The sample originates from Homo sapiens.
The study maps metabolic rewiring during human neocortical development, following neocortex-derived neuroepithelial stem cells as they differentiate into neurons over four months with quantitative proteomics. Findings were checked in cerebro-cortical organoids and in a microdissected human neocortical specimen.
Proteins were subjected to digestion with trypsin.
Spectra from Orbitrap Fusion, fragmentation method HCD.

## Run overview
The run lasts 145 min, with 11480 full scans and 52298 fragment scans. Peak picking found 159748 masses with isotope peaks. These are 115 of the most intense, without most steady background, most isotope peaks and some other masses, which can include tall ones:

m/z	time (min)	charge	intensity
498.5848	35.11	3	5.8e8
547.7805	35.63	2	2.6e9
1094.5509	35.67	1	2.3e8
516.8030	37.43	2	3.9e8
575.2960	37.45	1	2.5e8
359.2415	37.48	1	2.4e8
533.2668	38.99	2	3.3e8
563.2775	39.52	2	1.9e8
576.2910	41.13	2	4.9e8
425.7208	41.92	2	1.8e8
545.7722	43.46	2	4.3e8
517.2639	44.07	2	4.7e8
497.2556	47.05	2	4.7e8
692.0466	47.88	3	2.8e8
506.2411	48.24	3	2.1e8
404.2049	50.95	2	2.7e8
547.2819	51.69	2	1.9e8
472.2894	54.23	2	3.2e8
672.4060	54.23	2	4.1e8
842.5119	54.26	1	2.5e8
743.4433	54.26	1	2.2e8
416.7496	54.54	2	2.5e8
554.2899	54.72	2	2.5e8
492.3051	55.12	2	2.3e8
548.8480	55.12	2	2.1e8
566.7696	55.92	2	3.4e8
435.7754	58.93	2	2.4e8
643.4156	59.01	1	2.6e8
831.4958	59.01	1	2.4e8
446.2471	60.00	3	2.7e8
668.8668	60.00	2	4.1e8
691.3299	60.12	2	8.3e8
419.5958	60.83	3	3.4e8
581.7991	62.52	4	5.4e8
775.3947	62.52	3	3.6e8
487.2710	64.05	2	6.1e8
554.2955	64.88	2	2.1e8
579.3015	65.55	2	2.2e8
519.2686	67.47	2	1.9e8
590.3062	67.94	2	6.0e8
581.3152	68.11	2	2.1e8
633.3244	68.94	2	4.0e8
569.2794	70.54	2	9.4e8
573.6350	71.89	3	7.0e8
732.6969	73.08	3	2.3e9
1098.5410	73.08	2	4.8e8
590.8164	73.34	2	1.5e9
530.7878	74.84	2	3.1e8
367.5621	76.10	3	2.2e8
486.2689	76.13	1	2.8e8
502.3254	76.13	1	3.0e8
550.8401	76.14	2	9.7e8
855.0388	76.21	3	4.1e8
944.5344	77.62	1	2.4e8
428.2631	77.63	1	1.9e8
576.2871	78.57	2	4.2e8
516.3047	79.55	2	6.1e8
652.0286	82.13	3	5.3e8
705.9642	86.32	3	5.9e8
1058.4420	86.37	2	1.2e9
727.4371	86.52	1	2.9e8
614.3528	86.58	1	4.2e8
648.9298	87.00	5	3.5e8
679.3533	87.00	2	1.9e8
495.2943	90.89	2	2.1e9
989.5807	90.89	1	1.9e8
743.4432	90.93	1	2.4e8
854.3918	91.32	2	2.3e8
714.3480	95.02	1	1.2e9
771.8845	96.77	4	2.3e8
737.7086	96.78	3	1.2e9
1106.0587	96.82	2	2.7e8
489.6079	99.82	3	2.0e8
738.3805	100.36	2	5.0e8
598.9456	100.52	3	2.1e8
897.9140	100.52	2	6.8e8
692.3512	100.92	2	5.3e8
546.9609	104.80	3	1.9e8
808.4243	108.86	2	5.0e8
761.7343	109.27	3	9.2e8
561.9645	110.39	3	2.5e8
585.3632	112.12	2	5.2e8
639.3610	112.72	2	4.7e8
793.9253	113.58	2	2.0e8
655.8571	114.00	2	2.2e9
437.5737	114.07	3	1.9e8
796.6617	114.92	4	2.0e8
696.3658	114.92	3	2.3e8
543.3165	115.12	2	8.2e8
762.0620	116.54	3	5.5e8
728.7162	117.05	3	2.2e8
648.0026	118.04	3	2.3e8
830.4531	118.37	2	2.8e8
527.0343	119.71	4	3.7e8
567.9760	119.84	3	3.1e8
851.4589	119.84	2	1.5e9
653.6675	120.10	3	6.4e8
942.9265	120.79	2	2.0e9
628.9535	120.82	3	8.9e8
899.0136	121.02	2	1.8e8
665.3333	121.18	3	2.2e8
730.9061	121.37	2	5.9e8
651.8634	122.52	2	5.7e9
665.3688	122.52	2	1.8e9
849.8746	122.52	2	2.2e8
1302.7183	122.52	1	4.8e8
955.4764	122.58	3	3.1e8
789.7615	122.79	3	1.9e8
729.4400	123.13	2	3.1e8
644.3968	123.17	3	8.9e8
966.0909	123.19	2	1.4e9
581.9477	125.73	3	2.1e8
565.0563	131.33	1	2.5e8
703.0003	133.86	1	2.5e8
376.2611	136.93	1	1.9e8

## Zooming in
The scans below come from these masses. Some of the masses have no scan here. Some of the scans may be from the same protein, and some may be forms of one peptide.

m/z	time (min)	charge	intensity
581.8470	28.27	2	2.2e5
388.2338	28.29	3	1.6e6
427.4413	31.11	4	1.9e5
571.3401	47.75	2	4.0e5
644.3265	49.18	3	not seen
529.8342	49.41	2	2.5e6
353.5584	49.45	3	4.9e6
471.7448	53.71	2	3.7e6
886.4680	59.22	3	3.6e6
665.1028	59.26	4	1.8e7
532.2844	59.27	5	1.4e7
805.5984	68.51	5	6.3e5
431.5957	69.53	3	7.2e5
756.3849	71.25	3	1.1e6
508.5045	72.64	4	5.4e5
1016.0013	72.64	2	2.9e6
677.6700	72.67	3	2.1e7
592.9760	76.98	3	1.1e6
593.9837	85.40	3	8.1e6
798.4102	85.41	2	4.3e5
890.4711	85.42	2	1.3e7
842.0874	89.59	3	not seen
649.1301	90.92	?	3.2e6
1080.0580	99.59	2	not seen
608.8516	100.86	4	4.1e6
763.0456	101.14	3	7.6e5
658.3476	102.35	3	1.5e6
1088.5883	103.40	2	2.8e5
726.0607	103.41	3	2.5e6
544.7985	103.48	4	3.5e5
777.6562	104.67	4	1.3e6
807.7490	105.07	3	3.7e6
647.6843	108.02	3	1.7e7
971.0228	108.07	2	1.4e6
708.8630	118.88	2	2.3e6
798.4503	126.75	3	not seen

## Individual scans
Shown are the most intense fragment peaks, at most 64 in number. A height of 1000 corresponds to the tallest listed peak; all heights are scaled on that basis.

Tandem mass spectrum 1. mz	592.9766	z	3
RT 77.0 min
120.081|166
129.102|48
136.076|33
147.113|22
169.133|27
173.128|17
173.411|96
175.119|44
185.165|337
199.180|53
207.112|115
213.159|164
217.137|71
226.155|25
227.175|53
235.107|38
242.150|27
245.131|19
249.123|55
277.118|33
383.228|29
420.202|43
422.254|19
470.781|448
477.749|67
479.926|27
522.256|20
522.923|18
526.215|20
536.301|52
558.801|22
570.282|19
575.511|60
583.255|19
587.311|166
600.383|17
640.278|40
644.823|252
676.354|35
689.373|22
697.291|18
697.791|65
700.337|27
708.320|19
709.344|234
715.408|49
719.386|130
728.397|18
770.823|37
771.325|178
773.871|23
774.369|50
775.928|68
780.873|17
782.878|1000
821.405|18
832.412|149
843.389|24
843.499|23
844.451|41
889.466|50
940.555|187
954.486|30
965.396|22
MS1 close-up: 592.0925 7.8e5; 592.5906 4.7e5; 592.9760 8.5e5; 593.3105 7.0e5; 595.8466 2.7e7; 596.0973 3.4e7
Matched peaks: 175.119: y1; 420.202: y4; 676.354: y6; 889.466: y8; 558.801: y10²⁺; 587.311: y11²⁺; 644.823: y12²⁺; 709.344: y13²⁺; 782.878: y14²⁺; 522.256: y14³⁺; 832.412: y15²⁺; 213.159: b2; 700.337: y13-H2O²⁺; 773.871: y14-H2O²⁺; 774.369: y14-NH3²⁺; 185.165: a2; 249.123: FE-CO internal; 277.118: FE internal; 120.081: immonium F
Putative peptide: IVFEDGNINVNK(+14.02)GMGR, probable
Protein: Dihydropyrimidinase-related protein 1 (CRMP1, Q14194)

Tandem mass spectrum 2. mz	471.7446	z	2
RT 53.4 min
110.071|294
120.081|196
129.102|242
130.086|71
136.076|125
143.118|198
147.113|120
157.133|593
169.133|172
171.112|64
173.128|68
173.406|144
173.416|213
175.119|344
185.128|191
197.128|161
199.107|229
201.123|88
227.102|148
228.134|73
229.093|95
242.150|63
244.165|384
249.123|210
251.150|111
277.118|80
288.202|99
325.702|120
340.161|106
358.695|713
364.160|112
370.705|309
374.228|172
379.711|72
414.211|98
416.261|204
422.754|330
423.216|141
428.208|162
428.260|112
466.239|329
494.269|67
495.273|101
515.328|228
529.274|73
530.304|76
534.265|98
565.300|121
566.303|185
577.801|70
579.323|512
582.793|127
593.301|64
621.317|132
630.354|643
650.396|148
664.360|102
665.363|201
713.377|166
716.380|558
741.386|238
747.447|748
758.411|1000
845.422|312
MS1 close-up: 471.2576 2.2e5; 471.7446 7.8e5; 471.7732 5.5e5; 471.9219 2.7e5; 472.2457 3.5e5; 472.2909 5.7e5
Matched peaks: 175.119: y1; 466.239: y3; 579.323: y4; 716.380: y5; 358.695: y5²⁺; 845.422: y6; 423.216: y6²⁺; 227.102: b2; 364.160: b3; 414.211: y6-H2O²⁺; 199.107: a2; 110.071: immonium H; 136.076: immonium Y
Putative peptide: PEHLYQR, probable
Protein: Dihydropyrimidinase-related protein 1 (CRMP1, Q14194)

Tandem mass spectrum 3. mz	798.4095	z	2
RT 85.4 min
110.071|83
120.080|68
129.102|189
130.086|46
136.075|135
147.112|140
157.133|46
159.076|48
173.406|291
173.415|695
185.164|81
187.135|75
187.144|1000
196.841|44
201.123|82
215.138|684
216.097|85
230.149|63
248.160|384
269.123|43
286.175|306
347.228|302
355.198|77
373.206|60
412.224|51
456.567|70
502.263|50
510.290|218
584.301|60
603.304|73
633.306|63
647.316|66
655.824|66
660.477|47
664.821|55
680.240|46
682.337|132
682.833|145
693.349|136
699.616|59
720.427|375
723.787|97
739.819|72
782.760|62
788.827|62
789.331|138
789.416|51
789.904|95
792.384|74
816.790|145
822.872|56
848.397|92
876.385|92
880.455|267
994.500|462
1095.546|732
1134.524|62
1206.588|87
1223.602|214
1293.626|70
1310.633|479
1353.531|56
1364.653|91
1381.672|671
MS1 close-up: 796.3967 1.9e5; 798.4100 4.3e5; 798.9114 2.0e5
Matched peaks: 147.112: y1; 248.160: y2; 347.228: y3; 510.290: y4; 720.427: y6; 880.455: y7; 994.500: y8; 1095.546: y9; 1223.602: y10; 1310.633: y11; 655.824: y11²⁺; 1381.672: y12; 215.138: b2; 286.175: b3; 373.206: b4; 876.385: b8; 129.102: y1-H2O; 130.086: y1-NH3; 230.149: y2-H2O; 1206.588: y10-NH3; 603.304: y10-H2O²⁺; 1364.653: y12-NH3; 682.337: y12-H2O²⁺; 682.833: y12-NH3²⁺; 355.198: b4-H2O; 584.301: b6-H2O; 187.144: a2; 159.076: AS internal; 201.123: VT internal; 216.097: SQ internal; 136.075: immonium Y
Putative peptide: TIASQTNC(+57.02)PLYVTK, confident
Protein: Dihydropyrimidinase-related protein 3 (DPYSL3, Q14195)

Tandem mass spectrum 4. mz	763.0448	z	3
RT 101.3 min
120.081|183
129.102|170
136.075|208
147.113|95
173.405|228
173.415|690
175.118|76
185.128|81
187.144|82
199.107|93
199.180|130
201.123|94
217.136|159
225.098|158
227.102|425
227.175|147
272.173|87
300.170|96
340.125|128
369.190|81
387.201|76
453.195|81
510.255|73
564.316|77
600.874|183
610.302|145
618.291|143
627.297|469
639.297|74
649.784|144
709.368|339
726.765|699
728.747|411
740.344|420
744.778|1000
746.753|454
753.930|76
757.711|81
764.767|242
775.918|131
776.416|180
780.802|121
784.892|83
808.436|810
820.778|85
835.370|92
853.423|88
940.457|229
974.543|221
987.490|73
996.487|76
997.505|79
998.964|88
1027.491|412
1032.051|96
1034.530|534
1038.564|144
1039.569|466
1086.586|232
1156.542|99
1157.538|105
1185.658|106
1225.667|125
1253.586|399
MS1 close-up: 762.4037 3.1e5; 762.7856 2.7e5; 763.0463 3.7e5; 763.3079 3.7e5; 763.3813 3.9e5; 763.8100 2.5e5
Matched peaks: 147.113: y1; 510.255: y4; 639.297: y5; 740.344: y6; 853.423: y7; 940.457: y8; 1027.491: y9; 1156.542: y10; 1253.586: y11; 627.297: y11²⁺; 610.302: b5; 709.368: b6; 808.436: b7; 1034.530: b9; 129.102: y1-H2O; 618.291: y11-H2O²⁺; 217.136: a2; 453.195: PEPE internal; 136.075: immonium Y; 1157.538: y10 13C
Putative peptide: MIIDHVVPEPESSLTEAYEK, confident
Protein: Dihydropyrimidinase-related protein 3 (DPYSL3, Q14195)

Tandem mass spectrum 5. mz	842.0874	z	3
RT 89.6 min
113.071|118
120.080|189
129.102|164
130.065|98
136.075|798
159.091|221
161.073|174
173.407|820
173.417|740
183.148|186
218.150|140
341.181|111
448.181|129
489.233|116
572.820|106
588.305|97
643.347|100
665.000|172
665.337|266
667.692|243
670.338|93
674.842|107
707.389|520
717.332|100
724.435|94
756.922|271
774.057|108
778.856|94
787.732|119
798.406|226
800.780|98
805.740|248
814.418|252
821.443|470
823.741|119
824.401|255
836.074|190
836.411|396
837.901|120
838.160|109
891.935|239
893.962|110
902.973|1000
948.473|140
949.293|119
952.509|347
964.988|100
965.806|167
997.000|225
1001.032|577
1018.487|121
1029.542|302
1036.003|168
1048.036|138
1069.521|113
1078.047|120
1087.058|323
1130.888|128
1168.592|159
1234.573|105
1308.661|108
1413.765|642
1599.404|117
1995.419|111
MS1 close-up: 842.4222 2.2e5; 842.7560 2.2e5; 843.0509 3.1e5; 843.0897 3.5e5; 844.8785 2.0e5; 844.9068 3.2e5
Matched peaks: 218.150: y2; 572.820: y11²⁺; 1413.765: y14; 707.389: y14²⁺; 756.922: y15²⁺; 821.443: y16²⁺; 902.973: y17²⁺; 952.509: y18²⁺; 1001.032: y19²⁺; 1029.542: y20²⁺; 1087.058: y21²⁺; 1168.592: y22²⁺; 129.102: y1-H2O; 893.962: y17-H2O²⁺; 1078.047: y21-H2O²⁺; 161.073: a2; 836.074: p-H2O³⁺; 836.411: p-NH3³⁺; 341.181: ATPA internal; 489.233: PVYE internal; 588.305: PVYEV internal; 136.075: immonium Y
Putative peptide: GMYDGPVYEVPATPK(+14.02)YATPAPSAK, likely
Protein: Dihydropyrimidinase-related protein 1 (CRMP1, Q14194), if the peptide is right

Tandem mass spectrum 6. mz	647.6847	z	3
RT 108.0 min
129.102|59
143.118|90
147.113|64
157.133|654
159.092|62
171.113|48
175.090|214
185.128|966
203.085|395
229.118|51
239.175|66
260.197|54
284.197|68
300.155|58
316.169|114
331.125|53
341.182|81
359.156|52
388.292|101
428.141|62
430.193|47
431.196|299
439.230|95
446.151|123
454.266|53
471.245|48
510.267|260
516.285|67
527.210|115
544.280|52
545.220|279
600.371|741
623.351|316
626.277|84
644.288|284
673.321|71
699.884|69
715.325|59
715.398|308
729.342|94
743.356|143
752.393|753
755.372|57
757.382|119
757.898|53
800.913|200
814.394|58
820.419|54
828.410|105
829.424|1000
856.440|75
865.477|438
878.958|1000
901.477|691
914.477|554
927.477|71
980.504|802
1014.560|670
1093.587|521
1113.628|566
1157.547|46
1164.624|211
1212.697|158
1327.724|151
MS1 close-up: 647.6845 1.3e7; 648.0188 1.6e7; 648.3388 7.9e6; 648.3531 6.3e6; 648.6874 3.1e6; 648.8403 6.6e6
Matched peaks: 147.113: y1; 260.197: y2; 388.292: y3; 600.371: y5; 715.398: y6; 901.477: y7; 1014.560: y8; 1113.628: y9; 1212.697: y10; 1327.724: y11; 699.884: y12²⁺; 800.913: y14²⁺; 829.424: y15²⁺; 878.958: y16²⁺; 914.477: y17²⁺; 185.128: b2; 284.197: b3; 729.342: b8; 828.410: b9; 927.477: b10; 129.102: y1-H2O; 820.419: y15-H2O²⁺; 157.133: a2; 143.118: AV-CO internal; 171.113: AV internal; 331.125: GSDA internal; 341.182: PDK internal; 359.156: VGSD internal; 454.266: PDKL internal; 159.092: immonium W
Putative peptide: IAVGSDADVVIWDPDKLK, confident
Protein: Dihydropyrimidinase-related protein 1 (CRMP1, Q14194)

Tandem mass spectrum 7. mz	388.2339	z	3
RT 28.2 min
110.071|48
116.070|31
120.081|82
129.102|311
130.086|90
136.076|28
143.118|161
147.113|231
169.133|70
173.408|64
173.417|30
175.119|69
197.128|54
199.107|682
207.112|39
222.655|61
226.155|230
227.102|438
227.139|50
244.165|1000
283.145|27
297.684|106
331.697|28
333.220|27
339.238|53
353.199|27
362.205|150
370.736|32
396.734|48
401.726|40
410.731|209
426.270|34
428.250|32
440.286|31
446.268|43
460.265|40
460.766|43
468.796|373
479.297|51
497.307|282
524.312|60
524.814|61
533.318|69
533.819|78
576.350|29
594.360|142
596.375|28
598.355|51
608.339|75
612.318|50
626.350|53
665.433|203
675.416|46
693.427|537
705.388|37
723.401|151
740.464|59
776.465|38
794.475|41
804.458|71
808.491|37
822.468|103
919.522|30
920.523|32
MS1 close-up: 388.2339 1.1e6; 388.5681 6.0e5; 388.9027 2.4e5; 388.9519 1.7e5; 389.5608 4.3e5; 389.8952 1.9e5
Matched peaks: 147.113: y1; 244.165: y2; 440.286: y4; 598.355: y6; 740.464: y7; 370.736: y7²⁺; 468.796: y9²⁺; 533.318: y10²⁺; 227.102: b2; 723.401: b7; 362.205: b7²⁺; 410.731: b8²⁺; 919.522: b9; 460.265: b9²⁺; 129.102: y1-H2O; 130.086: y1-NH3; 226.155: y2-H2O; 227.139: y2-NH3; 524.312: y10-H2O²⁺; 705.388: b7-H2O; 353.199: b7-H2O²⁺; 401.726: b8-H2O²⁺; 199.107: a2; 169.133: PV-CO internal; 197.128: PV internal; 339.238: PVK(+14.02) internal; 426.270: PVK(+14.02)S internal; 497.307: PVK(+14.02)SA internal; 594.360: PVK(+14.02)SAP internal; 460.766: b9²⁺ 13C; 524.814: y10-H2O²⁺ 13C; 533.819: y10²⁺ 13C; 920.523: b9 13C
Putative peptide: PEPVK(+14.02)SAPVPK, probable
Protein: Histone H2B type 1-M (H2BC14, Q99879)

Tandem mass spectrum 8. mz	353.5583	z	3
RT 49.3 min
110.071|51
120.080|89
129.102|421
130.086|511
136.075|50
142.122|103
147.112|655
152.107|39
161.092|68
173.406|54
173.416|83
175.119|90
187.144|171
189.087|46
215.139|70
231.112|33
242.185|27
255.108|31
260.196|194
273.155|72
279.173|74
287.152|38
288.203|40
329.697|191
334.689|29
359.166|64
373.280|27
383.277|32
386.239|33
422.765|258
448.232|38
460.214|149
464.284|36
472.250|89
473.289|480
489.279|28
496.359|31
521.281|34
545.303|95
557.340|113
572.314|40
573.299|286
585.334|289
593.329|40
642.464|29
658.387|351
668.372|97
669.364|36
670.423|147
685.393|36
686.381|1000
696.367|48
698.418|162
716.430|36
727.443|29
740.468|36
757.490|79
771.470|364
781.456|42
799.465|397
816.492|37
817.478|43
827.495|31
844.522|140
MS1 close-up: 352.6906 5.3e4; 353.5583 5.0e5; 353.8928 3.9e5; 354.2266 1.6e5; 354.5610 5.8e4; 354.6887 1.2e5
Matched peaks: 147.112: y1; 260.196: y2; 373.280: y3; 187.144: y3²⁺; 642.464: y5; 757.490: y6; 844.522: y7; 422.765: y7²⁺; 473.289: y8²⁺; 215.139: b2; 573.299: b5; 287.152: b5²⁺; 686.381: b6; 799.465: b7; 129.102: y1-H2O; 130.086: y1-NH3; 242.185: y2-H2O; 740.468: y6-NH3; 827.495: y7-NH3; 464.284: y8-H2O²⁺; 668.372: b6-H2O; 334.689: b6-H2O²⁺; 781.456: b7-H2O; 545.303: a5; 658.387: a6; 771.470: a7; 161.092: TS-CO internal; 189.087: TS internal; 359.166: SDR internal; 383.277: RLL internal; 460.214: TSDR internal; 472.250: SDRL internal; 496.359: RLLI internal
Putative peptide: ITSDRLLIK, confident
Protein: Dihydropyrimidinase-related protein 1 (CRMP1, Q14194) (or a close relative)

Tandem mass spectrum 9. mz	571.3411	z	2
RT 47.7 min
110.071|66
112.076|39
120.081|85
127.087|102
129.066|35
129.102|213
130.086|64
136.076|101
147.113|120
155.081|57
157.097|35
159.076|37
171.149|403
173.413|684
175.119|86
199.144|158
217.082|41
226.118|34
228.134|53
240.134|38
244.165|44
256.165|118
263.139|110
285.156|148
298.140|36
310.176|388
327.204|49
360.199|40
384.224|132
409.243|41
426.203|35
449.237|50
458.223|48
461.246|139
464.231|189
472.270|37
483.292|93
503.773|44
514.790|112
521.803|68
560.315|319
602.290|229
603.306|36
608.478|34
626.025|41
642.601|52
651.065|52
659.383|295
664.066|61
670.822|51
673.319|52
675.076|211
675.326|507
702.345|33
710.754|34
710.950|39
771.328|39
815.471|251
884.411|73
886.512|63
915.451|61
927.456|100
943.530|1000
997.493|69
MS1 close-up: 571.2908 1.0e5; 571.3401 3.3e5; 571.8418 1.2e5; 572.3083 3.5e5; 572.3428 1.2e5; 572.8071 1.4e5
Matched peaks: 175.119: y1; 360.199: y3; 461.246: y4; 560.315: y5; 659.383: y6; 815.471: y7; 886.512: y8; 943.530: y9; 472.270: y9²⁺; 521.803: y10²⁺; 199.144: b2; 256.165: b3; 327.204: b4; 483.292: b5; 171.149: a2; 228.134: VGA internal; 285.156: GAK(+27.99) internal; 384.224: VGAK(+27.99) internal
Putative peptide: VVGAK(+27.99)VVTNAR, probable
Protein: Scaffold attachment factor B1 (SAFB, Q15424) (or a close relative)

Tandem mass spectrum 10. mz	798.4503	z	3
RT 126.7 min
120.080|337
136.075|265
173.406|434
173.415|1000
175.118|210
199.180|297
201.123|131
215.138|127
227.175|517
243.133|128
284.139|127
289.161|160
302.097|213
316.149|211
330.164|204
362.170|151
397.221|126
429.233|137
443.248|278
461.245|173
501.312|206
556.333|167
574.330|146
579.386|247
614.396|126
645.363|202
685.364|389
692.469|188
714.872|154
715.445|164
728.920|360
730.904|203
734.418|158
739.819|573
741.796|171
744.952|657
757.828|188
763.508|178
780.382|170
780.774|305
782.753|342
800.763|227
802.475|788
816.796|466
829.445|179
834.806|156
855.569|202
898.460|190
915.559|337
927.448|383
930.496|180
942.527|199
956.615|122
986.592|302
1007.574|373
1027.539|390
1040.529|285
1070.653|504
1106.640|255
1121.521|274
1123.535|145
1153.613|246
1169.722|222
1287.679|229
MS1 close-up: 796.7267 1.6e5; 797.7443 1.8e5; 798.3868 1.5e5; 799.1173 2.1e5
Matched peaks: 175.118: y1; 289.161: y2; 501.312: y4; 614.396: y5; 715.445: y6; 802.475: y7; 915.559: y8; 986.592: y9; 1287.679: y12; 579.386: b5; 692.469: b6; 763.508: b7; 1007.574: b9; 1106.640: b10; 685.364: y13-NH3²⁺; 302.097: DGE internal
Putative peptide: K(+27.99)PLVIIAEDVDGEALSTLVLNR, possible or (+27.99)-KPLVIIAEDVDGEALSTLVLNR, unlikely
Protein: 60 kDa heat shock protein, mitochondrial (HSPD1, P10809), if the peptide is right

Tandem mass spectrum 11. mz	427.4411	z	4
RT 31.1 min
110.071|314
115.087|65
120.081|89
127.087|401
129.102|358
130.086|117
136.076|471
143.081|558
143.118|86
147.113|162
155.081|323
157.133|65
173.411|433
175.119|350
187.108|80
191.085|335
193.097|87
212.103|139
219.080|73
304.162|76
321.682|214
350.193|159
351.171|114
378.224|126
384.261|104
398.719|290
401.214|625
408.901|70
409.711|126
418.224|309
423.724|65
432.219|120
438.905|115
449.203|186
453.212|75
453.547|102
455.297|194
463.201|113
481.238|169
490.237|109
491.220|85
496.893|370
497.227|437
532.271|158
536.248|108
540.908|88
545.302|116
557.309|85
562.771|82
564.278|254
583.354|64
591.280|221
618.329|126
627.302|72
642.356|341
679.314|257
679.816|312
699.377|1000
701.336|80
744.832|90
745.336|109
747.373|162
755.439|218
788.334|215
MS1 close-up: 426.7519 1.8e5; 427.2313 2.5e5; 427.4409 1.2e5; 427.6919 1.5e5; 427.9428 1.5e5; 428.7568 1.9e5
Matched peaks: 175.119: y1; 304.162: y2; 401.214: y3; 564.278: y4; 701.336: y5; 351.171: y5²⁺; 679.314: y11²⁺; 453.212: y11³⁺; 744.832: y12²⁺; 496.893: y12³⁺; 219.080: b2; 191.085: a2; 110.071: immonium H; 136.076: immonium Y; 453.547: y11³⁺ 13C; 497.227: y12³⁺ 13C; 679.816: y11²⁺ 13C; 745.336: y12²⁺ 13C
Putative peptide: SMMGEREGQHYPER, confident
Protein: Scaffold attachment factor B1 (SAFB, Q15424)
Probably mixed in: KALAAAGYDVEKNNSR (4+, m/z 427.48): 384.261: b4; 455.297: b5; 490.237: y4; 583.354: b7; 618.329: y5; 747.373: y6

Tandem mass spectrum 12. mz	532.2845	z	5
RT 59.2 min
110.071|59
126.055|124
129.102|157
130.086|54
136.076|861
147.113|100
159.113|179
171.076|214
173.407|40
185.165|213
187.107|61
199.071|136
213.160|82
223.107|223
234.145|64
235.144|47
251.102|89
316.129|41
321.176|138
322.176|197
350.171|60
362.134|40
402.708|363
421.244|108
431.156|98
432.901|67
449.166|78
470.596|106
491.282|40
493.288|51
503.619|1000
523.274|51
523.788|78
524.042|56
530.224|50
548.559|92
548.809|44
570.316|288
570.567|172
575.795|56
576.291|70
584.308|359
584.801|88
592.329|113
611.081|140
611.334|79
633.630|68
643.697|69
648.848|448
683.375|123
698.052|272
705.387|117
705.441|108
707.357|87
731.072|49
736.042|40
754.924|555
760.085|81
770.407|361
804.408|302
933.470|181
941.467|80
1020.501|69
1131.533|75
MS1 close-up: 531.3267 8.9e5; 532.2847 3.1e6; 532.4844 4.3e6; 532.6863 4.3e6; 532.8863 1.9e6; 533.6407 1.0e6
Matched peaks: 147.113: y1; 234.145: y2; 321.176: y3; 491.282: y5; 592.329: y6; 707.357: y7; 804.408: y8; 402.708: y8²⁺; 941.467: y9; 584.801: y11²⁺; 648.848: y12²⁺; 432.901: y12³⁺; 705.387: y13²⁺; 470.596: y13³⁺; 754.924: y14²⁺; 503.619: y14³⁺; 129.102: y1-H2O; 130.086: y1-NH3; 575.795: y11-H2O²⁺; 576.291: y11-NH3²⁺; 199.071: b2-H2O; 362.134: b3-H2O; 449.166: b4-H2O; 185.165: VL-CO internal; 213.160: VL internal; 223.107: SY-CO internal; 251.102: SY internal; 493.288: KQVH internal; 110.071: immonium H; 136.076: immonium Y
Putative peptide: ESYSIYIYKVLKQVHPDTGISSK selected as M+2, probable
Protein: Histone H2B type 1-A (H2BC1, Q96A08)

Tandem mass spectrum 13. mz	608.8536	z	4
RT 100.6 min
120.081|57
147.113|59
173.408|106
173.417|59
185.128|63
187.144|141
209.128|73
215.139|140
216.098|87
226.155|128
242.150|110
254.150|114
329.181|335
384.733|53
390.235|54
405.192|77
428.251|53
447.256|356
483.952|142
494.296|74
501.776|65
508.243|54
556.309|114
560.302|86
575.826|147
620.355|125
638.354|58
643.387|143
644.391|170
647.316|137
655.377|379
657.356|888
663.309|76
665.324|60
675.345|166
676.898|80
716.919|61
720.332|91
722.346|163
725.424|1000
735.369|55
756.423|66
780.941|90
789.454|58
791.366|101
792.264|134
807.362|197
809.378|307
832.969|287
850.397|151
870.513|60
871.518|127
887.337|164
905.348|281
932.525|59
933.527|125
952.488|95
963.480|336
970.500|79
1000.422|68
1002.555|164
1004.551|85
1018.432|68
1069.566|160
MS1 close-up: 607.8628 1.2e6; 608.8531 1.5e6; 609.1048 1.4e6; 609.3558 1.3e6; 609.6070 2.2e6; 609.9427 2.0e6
Matched peaks: 147.113: y1; 620.355: y11²⁺; 676.898: y12²⁺; 725.424: y13²⁺; 483.952: y13³⁺; 789.454: y14²⁺; 832.969: y15²⁺; 242.150: b2; 556.309: b5; 655.377: b6; 780.941: y14-NH3²⁺; 638.354: b6-NH3; 329.181: QVT internal; 428.251: TNVL internal
Putative peptide: LQVTNVLSQPLTQATVK(+14.02)LEHAK, unlikely or LQVTNVLSQPLTQATVKLE(+14.02)HAK, unlikely
Protein: Dolichyl-diphosphooligosaccharide--protein glycosyltransferase subunit 2 (RPN2, P04844), if the peptide is right

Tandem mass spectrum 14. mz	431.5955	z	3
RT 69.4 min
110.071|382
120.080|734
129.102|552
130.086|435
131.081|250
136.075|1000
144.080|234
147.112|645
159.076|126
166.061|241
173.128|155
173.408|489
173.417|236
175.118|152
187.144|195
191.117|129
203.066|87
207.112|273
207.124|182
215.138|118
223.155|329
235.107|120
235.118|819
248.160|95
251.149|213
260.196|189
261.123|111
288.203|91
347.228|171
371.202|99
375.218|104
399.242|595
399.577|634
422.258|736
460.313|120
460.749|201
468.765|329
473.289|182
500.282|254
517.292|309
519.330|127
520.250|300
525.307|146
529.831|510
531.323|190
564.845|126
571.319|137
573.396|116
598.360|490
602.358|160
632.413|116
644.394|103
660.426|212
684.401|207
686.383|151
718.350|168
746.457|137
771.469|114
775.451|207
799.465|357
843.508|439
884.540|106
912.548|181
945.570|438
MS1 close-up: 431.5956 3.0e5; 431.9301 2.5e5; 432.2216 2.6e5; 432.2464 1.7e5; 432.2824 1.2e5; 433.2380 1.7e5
Relative to scan 8, the neutral mass is about 234.11 Da heavier. Recurring here: scan 8's y1, y2, y3²⁺ and y8²⁺.
Matched peaks: 147.112: y1; 260.196: y2; 187.144: y3²⁺; 945.570: y8; 473.289: y8²⁺; 529.831: y9²⁺; 598.360: y10²⁺; 399.242: y10³⁺; 235.118: b2; 460.749: b8²⁺; 517.292: b9²⁺; 129.102: y1-H2O; 130.086: y1-NH3; 207.124: a2; 110.071: immonium H; 399.577: y10³⁺ 13C
Putative peptide: PHITSDRLLIK, confident
Protein: Dihydropyrimidinase-related protein 1 (CRMP1, Q14194)

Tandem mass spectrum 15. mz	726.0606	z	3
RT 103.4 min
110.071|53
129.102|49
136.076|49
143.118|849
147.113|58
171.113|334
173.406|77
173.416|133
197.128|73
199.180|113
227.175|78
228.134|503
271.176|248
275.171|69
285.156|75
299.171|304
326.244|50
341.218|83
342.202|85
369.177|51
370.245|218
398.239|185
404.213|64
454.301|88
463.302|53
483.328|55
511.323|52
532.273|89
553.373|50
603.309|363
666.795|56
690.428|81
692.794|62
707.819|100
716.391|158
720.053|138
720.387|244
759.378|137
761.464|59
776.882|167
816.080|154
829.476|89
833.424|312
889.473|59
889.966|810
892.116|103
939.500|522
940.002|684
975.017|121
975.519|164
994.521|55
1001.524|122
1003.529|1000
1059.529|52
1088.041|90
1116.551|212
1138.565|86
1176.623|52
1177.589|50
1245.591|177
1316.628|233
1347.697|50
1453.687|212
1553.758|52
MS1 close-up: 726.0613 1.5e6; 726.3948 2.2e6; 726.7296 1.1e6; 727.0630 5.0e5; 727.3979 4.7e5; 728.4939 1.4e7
Matched peaks: 147.113: y1; 275.171: y2; 404.213: y3; 532.273: y4; 603.309: y5; 716.391: y6; 829.476: y7; 1001.524: y9; 1116.551: y10; 1245.591: y11; 1316.628: y12; 1453.687: y13; 776.882: y14²⁺; 833.424: y15²⁺; 889.966: y16²⁺; 939.500: y17²⁺; 975.017: y18²⁺; 1003.529: y19²⁺; 171.113: b2; 228.134: b3; 299.171: b4; 398.239: b5; 511.323: b6; 1347.697: b14; 129.102: y1-H2O; 994.521: y19-H2O²⁺; 143.118: a2; 271.176: a4; 370.245: a5; 483.328: a6; 720.053: p-H2O³⁺; 720.387: p-NH3³⁺; 199.180: IL-CO internal; 227.175: IL internal; 326.244: VIL internal; 341.218: LGAV internal; 342.202: DLI internal; 463.302: ILVH internal; 110.071: immonium H; 940.002: y17²⁺ 13C; 975.519: y18²⁺ 13C
Putative peptide: GLGAVILVHAEN(+0.98)GDLIAQEQK, confident
Protein: Dihydropyrimidinase-related protein 1 (CRMP1, Q14194)

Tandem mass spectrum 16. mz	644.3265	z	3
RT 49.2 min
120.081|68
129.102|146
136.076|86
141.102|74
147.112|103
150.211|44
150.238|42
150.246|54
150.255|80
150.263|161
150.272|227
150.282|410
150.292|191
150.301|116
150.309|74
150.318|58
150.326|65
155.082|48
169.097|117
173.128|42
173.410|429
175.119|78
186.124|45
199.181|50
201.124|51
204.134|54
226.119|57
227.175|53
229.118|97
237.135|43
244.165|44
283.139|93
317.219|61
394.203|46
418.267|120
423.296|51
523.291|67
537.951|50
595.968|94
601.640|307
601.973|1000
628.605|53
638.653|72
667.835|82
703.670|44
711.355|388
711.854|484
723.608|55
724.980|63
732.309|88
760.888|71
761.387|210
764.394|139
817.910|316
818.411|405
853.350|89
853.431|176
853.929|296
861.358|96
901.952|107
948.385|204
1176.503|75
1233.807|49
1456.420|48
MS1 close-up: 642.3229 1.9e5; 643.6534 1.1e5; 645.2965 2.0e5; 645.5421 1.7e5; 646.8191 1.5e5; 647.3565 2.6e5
Matched peaks: 175.119: y1; 523.291: y9²⁺; 667.835: y12²⁺; 711.355: y13²⁺; 760.888: y14²⁺; 817.910: y15²⁺; 853.431: y16²⁺; 901.952: y17²⁺; 601.640: y17³⁺; 226.119: b3; 638.653: p-NH3³⁺; 711.854: y13²⁺ 13C; 818.411: y15²⁺ 13C; 853.929: y16²⁺ 13C
Putative peptide: GAPANVSSSDLTGRQEVSR, probable
Protein: Casein kinase I isoform epsilon (CSNK1E, P49674)

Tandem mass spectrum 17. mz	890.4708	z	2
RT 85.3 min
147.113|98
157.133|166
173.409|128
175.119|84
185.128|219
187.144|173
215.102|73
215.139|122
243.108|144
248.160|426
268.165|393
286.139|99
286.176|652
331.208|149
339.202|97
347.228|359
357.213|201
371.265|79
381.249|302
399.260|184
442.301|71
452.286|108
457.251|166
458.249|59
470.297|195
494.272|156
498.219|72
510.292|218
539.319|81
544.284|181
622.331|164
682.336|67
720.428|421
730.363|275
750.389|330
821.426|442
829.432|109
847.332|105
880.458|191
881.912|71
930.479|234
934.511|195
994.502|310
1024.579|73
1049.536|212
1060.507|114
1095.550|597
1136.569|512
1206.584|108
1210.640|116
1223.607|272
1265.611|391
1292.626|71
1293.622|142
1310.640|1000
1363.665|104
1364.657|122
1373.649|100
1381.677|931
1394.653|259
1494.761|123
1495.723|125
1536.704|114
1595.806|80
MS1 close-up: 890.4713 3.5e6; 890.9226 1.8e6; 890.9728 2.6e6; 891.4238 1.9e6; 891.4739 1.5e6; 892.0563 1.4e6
Relative to scan 3, this peptide measures about 184.12 Da heavier. The two peak together, so the shorter may have broken off the longer in the ion source. The peaks in common include that scan's y4, y6, y7, y8, y9, y10, y11 and y12. Moved by the same mass: that scan's b2 to 399.260 (b4 here), b3 to 470.297 (b5 here), b8 to 1060.507 (b10 here).
Matched peaks: 147.113: y1; 248.160: y2; 347.228: y3; 510.292: y4; 720.428: y6; 880.458: y7; 994.502: y8; 1095.550: y9; 1223.607: y10; 1310.640: y11; 1381.677: y12; 1494.761: y13; 1595.806: y14; 185.128: b2; 286.176: b3; 399.260: b4; 470.297: b5; 1060.507: b10; 1206.584: y10-NH3; 1292.626: y11-H2O; 1293.622: y11-NH3; 1363.665: y12-H2O; 1364.657: y12-NH3; 682.336: y12-H2O²⁺; 268.165: b3-H2O; 381.249: b4-H2O; 452.286: b5-H2O; 539.319: b6-H2O; 157.133: a2; 371.265: a4; 442.301: a5; 187.144: IT-CO internal; 215.139: IT internal
Putative peptide: AITIASQTNC(+57.02)PLYVTK, confident
Protein: Dihydropyrimidinase-related protein 3 (DPYSL3, Q14195)
Probably mixed in: VDATEESDLAQQYGVR (2+, m/z 890.92): 175.119: y1; 215.102: b2; 286.139: b3; 331.208: y3; 494.272: y4; 622.331: y5; 750.389: y6; 821.426: y7; 847.332: b8; 934.511: y8; 1049.536: y9; 1136.569: y10; 1265.611: y11; 1394.653: y12

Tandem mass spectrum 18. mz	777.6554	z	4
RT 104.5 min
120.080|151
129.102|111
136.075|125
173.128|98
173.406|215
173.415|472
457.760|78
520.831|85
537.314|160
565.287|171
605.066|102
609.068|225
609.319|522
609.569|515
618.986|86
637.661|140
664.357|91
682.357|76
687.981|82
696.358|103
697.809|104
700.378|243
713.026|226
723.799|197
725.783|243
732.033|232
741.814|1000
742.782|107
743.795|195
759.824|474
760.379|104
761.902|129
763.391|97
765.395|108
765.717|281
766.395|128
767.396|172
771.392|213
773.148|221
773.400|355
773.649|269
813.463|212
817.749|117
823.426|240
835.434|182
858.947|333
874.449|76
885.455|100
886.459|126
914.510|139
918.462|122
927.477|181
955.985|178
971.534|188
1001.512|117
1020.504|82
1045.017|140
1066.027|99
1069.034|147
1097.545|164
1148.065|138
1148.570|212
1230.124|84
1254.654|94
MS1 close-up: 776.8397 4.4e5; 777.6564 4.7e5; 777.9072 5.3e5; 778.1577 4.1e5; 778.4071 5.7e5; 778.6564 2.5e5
Matched peaks: 823.426: y14²⁺; 858.947: y15²⁺; 927.477: y16²⁺; 955.985: y17²⁺; 637.661: y17³⁺; 1020.504: y18²⁺; 1069.034: y19²⁺; 713.026: y19³⁺; 1097.545: y20²⁺; 732.033: y20³⁺; 1148.065: y21²⁺; 765.717: y21³⁺; 700.378: b6; 813.463: b7; 914.510: b8; 457.760: b8²⁺; 971.534: b9; 1254.654: b12; 696.358: b13²⁺; 682.357: b19³⁺; 773.148: p-H2O⁴⁺; 773.400: p-NH3⁴⁺; 120.080: immonium F; 773.649: p-NH3⁴⁺ 13C; 1148.570: y21²⁺ 13C
Putative peptide: RILEMGITGPEGHALSRPEELEAEAVFR, probable
Protein: Dihydropyrimidinase-related protein 1 (CRMP1, Q14194)

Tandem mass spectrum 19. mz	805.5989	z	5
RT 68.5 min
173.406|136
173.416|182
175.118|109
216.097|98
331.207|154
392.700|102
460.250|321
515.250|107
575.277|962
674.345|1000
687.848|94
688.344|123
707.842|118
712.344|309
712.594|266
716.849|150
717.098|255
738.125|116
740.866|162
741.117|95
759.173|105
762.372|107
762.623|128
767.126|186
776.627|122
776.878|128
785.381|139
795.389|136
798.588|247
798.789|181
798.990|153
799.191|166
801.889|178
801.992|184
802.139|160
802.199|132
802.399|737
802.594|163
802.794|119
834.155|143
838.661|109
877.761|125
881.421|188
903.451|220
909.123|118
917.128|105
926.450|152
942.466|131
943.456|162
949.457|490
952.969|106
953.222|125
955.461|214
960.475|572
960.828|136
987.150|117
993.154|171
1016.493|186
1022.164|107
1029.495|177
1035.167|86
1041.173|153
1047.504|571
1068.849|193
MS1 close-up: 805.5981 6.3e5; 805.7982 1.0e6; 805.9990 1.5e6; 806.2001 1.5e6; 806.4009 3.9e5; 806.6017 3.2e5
Matched peaks: 175.118: y1; 331.207: y3; 460.250: y4; 575.277: y5; 674.345: y6; 802.399: y7; 903.451: y8; 960.475: y9; 1047.504: y10; 216.097: b3; 926.450: b27³⁺; 955.461: b28³⁺; 993.154: b29³⁺; 1022.164: b30³⁺; 1041.173: b31³⁺; 785.381: y7-NH3; 392.700: y7-H2O²⁺; 942.466: y9-H2O; 1029.495: y10-H2O; 515.250: y10-H2O²⁺; 881.421: b11-H3PO4; 801.992: p-H2O⁵⁺; 802.199: p-H2O⁵⁺ 13C
Putative peptide: GGTPAGSARGS(+79.97)PTRPNPPVRNLHQSGFSLSGTQVDEGVR, likely or GGTPAGS(+79.97)ARGSPTRPNPPVRNLHQSGFSLSGTQVDEGVR, unlikely
Protein: Dihydropyrimidinase-related protein 3 (DPYSL3, Q14195), if the peptide is right

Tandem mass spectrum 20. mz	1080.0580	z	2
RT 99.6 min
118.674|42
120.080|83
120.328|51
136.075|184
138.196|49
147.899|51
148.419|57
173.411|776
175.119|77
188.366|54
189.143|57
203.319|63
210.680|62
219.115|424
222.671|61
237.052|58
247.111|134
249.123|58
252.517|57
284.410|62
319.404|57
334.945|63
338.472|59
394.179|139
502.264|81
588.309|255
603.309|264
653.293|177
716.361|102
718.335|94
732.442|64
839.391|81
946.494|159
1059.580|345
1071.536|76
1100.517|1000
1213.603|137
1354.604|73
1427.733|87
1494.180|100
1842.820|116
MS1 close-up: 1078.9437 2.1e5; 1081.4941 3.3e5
Matched peaks: 175.119: y1; 603.309: y5; 718.335: y6; 1100.517: y10; 1213.603: y11; 1427.733: y13; 946.494: b9; 1059.580: b10; 1071.536: p-NH3²⁺; 120.080: immonium F
Putative peptide: AVGKDNFTLIPEGVN(+0.98)GIEER, probable
Protein: Dihydropyrimidinase-related protein 1 (CRMP1, Q14194)

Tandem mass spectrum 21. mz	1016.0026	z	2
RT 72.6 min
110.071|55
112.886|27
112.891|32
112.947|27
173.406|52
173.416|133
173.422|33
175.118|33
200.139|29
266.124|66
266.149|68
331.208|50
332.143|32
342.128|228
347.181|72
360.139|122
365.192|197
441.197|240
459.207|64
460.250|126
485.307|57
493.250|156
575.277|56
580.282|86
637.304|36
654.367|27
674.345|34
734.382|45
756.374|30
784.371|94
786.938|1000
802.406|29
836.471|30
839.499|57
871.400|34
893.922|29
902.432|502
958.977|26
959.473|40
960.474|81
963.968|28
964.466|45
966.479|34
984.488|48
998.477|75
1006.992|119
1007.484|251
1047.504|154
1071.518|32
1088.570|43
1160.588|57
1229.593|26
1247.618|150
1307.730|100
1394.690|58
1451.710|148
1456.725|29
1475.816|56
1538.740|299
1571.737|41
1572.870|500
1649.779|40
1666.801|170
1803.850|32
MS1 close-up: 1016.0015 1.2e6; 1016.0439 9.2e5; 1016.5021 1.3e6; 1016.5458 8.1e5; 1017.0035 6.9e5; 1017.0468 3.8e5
Matched peaks: 175.118: y1; 331.208: y3; 460.250: y4; 575.277: y5; 674.345: y6; 802.406: y7; 960.474: y9; 1047.504: y10; 1160.588: y11; 1247.618: y12; 1394.690: y13; 1451.710: y14; 1538.740: y15; 1666.801: y16; 1803.850: y17; 902.432: y17²⁺; 958.977: y18²⁺; 365.192: b3; 493.250: b4; 580.282: b5; 637.304: b6; 784.371: b7; 871.400: b8; 984.488: b9; 1071.518: b10; 1229.593: b12; 1456.725: b14; 1571.737: b15; 1649.779: y16-NH3; 893.922: y17-NH3²⁺; 347.181: b3-H2O; 966.479: b9-H2O; 200.139: a2; 756.374: a7; 1006.992: p-H2O²⁺; 1007.484: p-NH3²⁺; 266.124: HQ internal; 110.071: immonium H; 959.473: y18²⁺ 13C
Putative peptide: NLHQSGFSLSGTQVDEGVR, confident
Protein: Dihydropyrimidinase-related protein 3 (DPYSL3, Q14195)

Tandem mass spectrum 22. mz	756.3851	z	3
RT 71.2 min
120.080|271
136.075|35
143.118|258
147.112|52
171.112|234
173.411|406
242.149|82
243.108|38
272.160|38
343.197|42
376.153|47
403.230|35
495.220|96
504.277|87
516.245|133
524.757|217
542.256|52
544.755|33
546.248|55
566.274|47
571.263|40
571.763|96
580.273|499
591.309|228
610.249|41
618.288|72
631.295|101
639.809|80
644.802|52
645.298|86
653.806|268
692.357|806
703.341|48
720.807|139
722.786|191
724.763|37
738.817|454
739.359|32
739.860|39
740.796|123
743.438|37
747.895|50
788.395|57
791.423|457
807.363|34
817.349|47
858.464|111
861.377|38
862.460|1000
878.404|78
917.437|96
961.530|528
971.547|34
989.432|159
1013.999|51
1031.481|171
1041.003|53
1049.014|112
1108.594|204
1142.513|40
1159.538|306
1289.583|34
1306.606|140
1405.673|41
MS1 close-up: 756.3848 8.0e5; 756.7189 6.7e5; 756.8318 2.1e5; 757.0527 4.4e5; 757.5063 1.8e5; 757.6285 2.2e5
Matched peaks: 147.112: y1; 403.230: y4; 504.277: y5; 591.309: y6; 692.357: y7; 791.423: y8; 862.460: y9; 961.530: y10; 1108.594: y11; 1049.014: y20²⁺; 171.112: b2; 242.149: b3; 343.197: b4; 788.395: b8; 917.437: b9; 1031.481: b10; 516.245: b10²⁺; 1159.538: b11; 580.273: b11²⁺; 1306.606: b12; 653.806: b12²⁺; 1405.673: b13; 703.341: b13²⁺; 272.160: y3-NH3; 1142.513: b11-NH3; 571.263: b11-H2O²⁺; 571.763: b11-NH3²⁺; 1289.583: b12-NH3; 644.802: b12-H2O²⁺; 645.298: b12-NH3²⁺; 143.118: a2; 243.108: NQ internal; 120.080: immonium F
Putative peptide: AVATGK(+14.02)MDENQFVAVTSTNAAK, likely or AVATGKMD(+14.02)ENQFVAVTSTNAAK, unlikely
Protein: Dihydropyrimidinase-related protein 1 (CRMP1, Q14194) (or a close relative)

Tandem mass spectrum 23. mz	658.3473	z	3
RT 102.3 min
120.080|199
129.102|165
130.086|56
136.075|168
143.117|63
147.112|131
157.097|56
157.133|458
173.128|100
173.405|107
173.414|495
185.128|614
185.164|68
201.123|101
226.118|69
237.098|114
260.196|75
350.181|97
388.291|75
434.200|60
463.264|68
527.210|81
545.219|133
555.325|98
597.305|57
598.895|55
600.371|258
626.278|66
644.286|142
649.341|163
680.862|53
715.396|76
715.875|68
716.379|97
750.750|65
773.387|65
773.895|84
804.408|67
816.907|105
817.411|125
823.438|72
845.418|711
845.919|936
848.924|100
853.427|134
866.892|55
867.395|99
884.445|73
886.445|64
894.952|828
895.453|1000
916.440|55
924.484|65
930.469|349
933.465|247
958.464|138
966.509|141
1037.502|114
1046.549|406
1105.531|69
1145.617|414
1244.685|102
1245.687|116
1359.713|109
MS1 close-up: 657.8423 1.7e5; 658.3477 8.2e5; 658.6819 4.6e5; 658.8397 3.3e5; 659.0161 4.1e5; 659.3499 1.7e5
Relative to scan 6, this peptide measures about 31.99 Da heavier. Shared peaks include that scan's b2, y1, y2, y3, y5 and y6. Moved by the same mass: that scan's y7 to 933.465, y8 to 1046.549, y9 to 1145.617, y10 to 1244.685, y11 to 1359.713.
Matched peaks: 147.112: y1; 260.196: y2; 388.291: y3; 600.371: y5; 715.396: y6; 933.465: y7; 1046.549: y8; 1145.617: y9; 1244.685: y10; 1359.713: y11; 715.875: y12²⁺; 773.387: y13²⁺; 816.907: y14²⁺; 845.418: y15²⁺; 894.952: y16²⁺; 930.469: y17²⁺; 185.128: b2; 129.102: y1-H2O; 130.086: y1-NH3; 916.440: y7-NH3; 886.445: y16-NH3²⁺; 157.133: a2; 157.097: VG internal; 716.379: y12²⁺ 13C; 773.895: y13²⁺ 13C; 817.411: y14²⁺ 13C; 845.919: y15²⁺ 13C; 895.453: y16²⁺ 13C; 1245.687: y10 13C
Putative peptide: IAVGSDADVVIW(+31.99)DPDKLK, probable
Protein: Dihydropyrimidinase-related protein 1 (CRMP1, Q14194)

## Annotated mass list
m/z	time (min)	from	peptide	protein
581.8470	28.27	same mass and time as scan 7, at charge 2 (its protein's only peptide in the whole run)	PEPVK(+14.02)SAPVPK	H2BC14 (rests on one peptide)
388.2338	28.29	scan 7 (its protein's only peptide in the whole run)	PEPVK(+14.02)SAPVPK	H2BC14 (rests on one peptide)
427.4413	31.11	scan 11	SMMGEREGQHYPER	SAFB
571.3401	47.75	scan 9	VVGAK(+27.99)VVTNAR	SAFB (or a close relative)
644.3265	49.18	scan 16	GAPANVSSSDLTGRQEVSR	CSNK1E
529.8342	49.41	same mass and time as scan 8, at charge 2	ITSDRLLIK	CRMP1 (or a close relative)
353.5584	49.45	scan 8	ITSDRLLIK	CRMP1 (or a close relative)
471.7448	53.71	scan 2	PEHLYQR	CRMP1
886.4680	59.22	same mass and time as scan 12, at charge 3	ESYSIYIYKVLKQVHPDTGISSK selected as M+2	H2BC1
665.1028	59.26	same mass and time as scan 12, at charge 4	ESYSIYIYKVLKQVHPDTGISSK selected as M+2	H2BC1
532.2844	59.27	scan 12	ESYSIYIYKVLKQVHPDTGISSK selected as M+2	H2BC1
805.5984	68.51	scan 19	GGTPAGSARGS(+79.97)PTRPNPPVRNLHQSGFSLSGTQVDEGVR (uncertain)	DPYSL3, if the peptide is right
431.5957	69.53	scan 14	PHITSDRLLIK	CRMP1
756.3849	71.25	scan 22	AVATGK(+14.02)MDENQFVAVTSTNAAK (site uncertain)	CRMP1 (or a close relative)
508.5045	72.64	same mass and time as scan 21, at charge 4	NLHQSGFSLSGTQVDEGVR	DPYSL3
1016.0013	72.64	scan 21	NLHQSGFSLSGTQVDEGVR	DPYSL3
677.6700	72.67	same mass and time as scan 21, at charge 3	NLHQSGFSLSGTQVDEGVR	DPYSL3
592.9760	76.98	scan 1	IVFEDGNINVNK(+14.02)GMGR	CRMP1
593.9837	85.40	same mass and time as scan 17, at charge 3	AITIASQTNC(+57.02)PLYVTK	DPYSL3
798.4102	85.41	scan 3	TIASQTNC(+57.02)PLYVTK	DPYSL3
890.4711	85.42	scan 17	AITIASQTNC(+57.02)PLYVTK	DPYSL3
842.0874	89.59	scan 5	GMYDGPVYEVPATPK(+14.02)YATPAPSAK (uncertain)	CRMP1, if the peptide is right
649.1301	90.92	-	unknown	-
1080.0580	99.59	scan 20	AVGKDNFTLIPEGVN(+0.98)GIEER	CRMP1
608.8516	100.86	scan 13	LQVTNVLSQPLTQATVK(+14.02)LEHAK (only a guess)	RPN2, if the peptide is right
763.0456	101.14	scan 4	MIIDHVVPEPESSLTEAYEK	DPYSL3
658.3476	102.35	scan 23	IAVGSDADVVIW(+31.99)DPDKLK	CRMP1
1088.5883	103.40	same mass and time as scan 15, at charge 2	GLGAVILVHAEN(+0.98)GDLIAQEQK	CRMP1
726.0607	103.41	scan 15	GLGAVILVHAEN(+0.98)GDLIAQEQK	CRMP1
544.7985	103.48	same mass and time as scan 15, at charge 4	GLGAVILVHAEN(+0.98)GDLIAQEQK	CRMP1
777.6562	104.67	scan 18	RILEMGITGPEGHALSRPEELEAEAVFR	CRMP1
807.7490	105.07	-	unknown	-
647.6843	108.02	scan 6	IAVGSDADVVIWDPDKLK	CRMP1
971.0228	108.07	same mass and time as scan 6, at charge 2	IAVGSDADVVIWDPDKLK	CRMP1
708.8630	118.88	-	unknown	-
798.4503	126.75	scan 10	K(+27.99)PLVIIAEDVDGEALSTLVLNR (uncertain)	HSPD1, if the peptide is right

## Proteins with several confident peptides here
- Scans 1, 2, 6, 8, 14, 15, 18, 20, 22 and 23: 9 peptides of Dihydropyrimidinase-related protein 1 (CRMP1, Q14194). These scans cover residues 10-20, 190-238, 342-361, 369-390, 401-418, 452-467 and 475-481 of its 572 residues. 2 of the peptides could also come from a close relative. Scan 5 may belong here too.
- Scans 3, 4, 17 and 21: 4 peptides of Dihydropyrimidinase-related protein 3 (DPYSL3, Q14195). These scans cover residues 103-122, 239-254 and 532-550 of its 570 residues. Scan 19 may belong here too.
- Scans 9 and 11: 2 peptides of Scaffold attachment factor B1 (SAFB, Q15424). These scans cover residues 432-442 and 770-783 of its 915 residues. 1 of the peptides could also come from a close relative.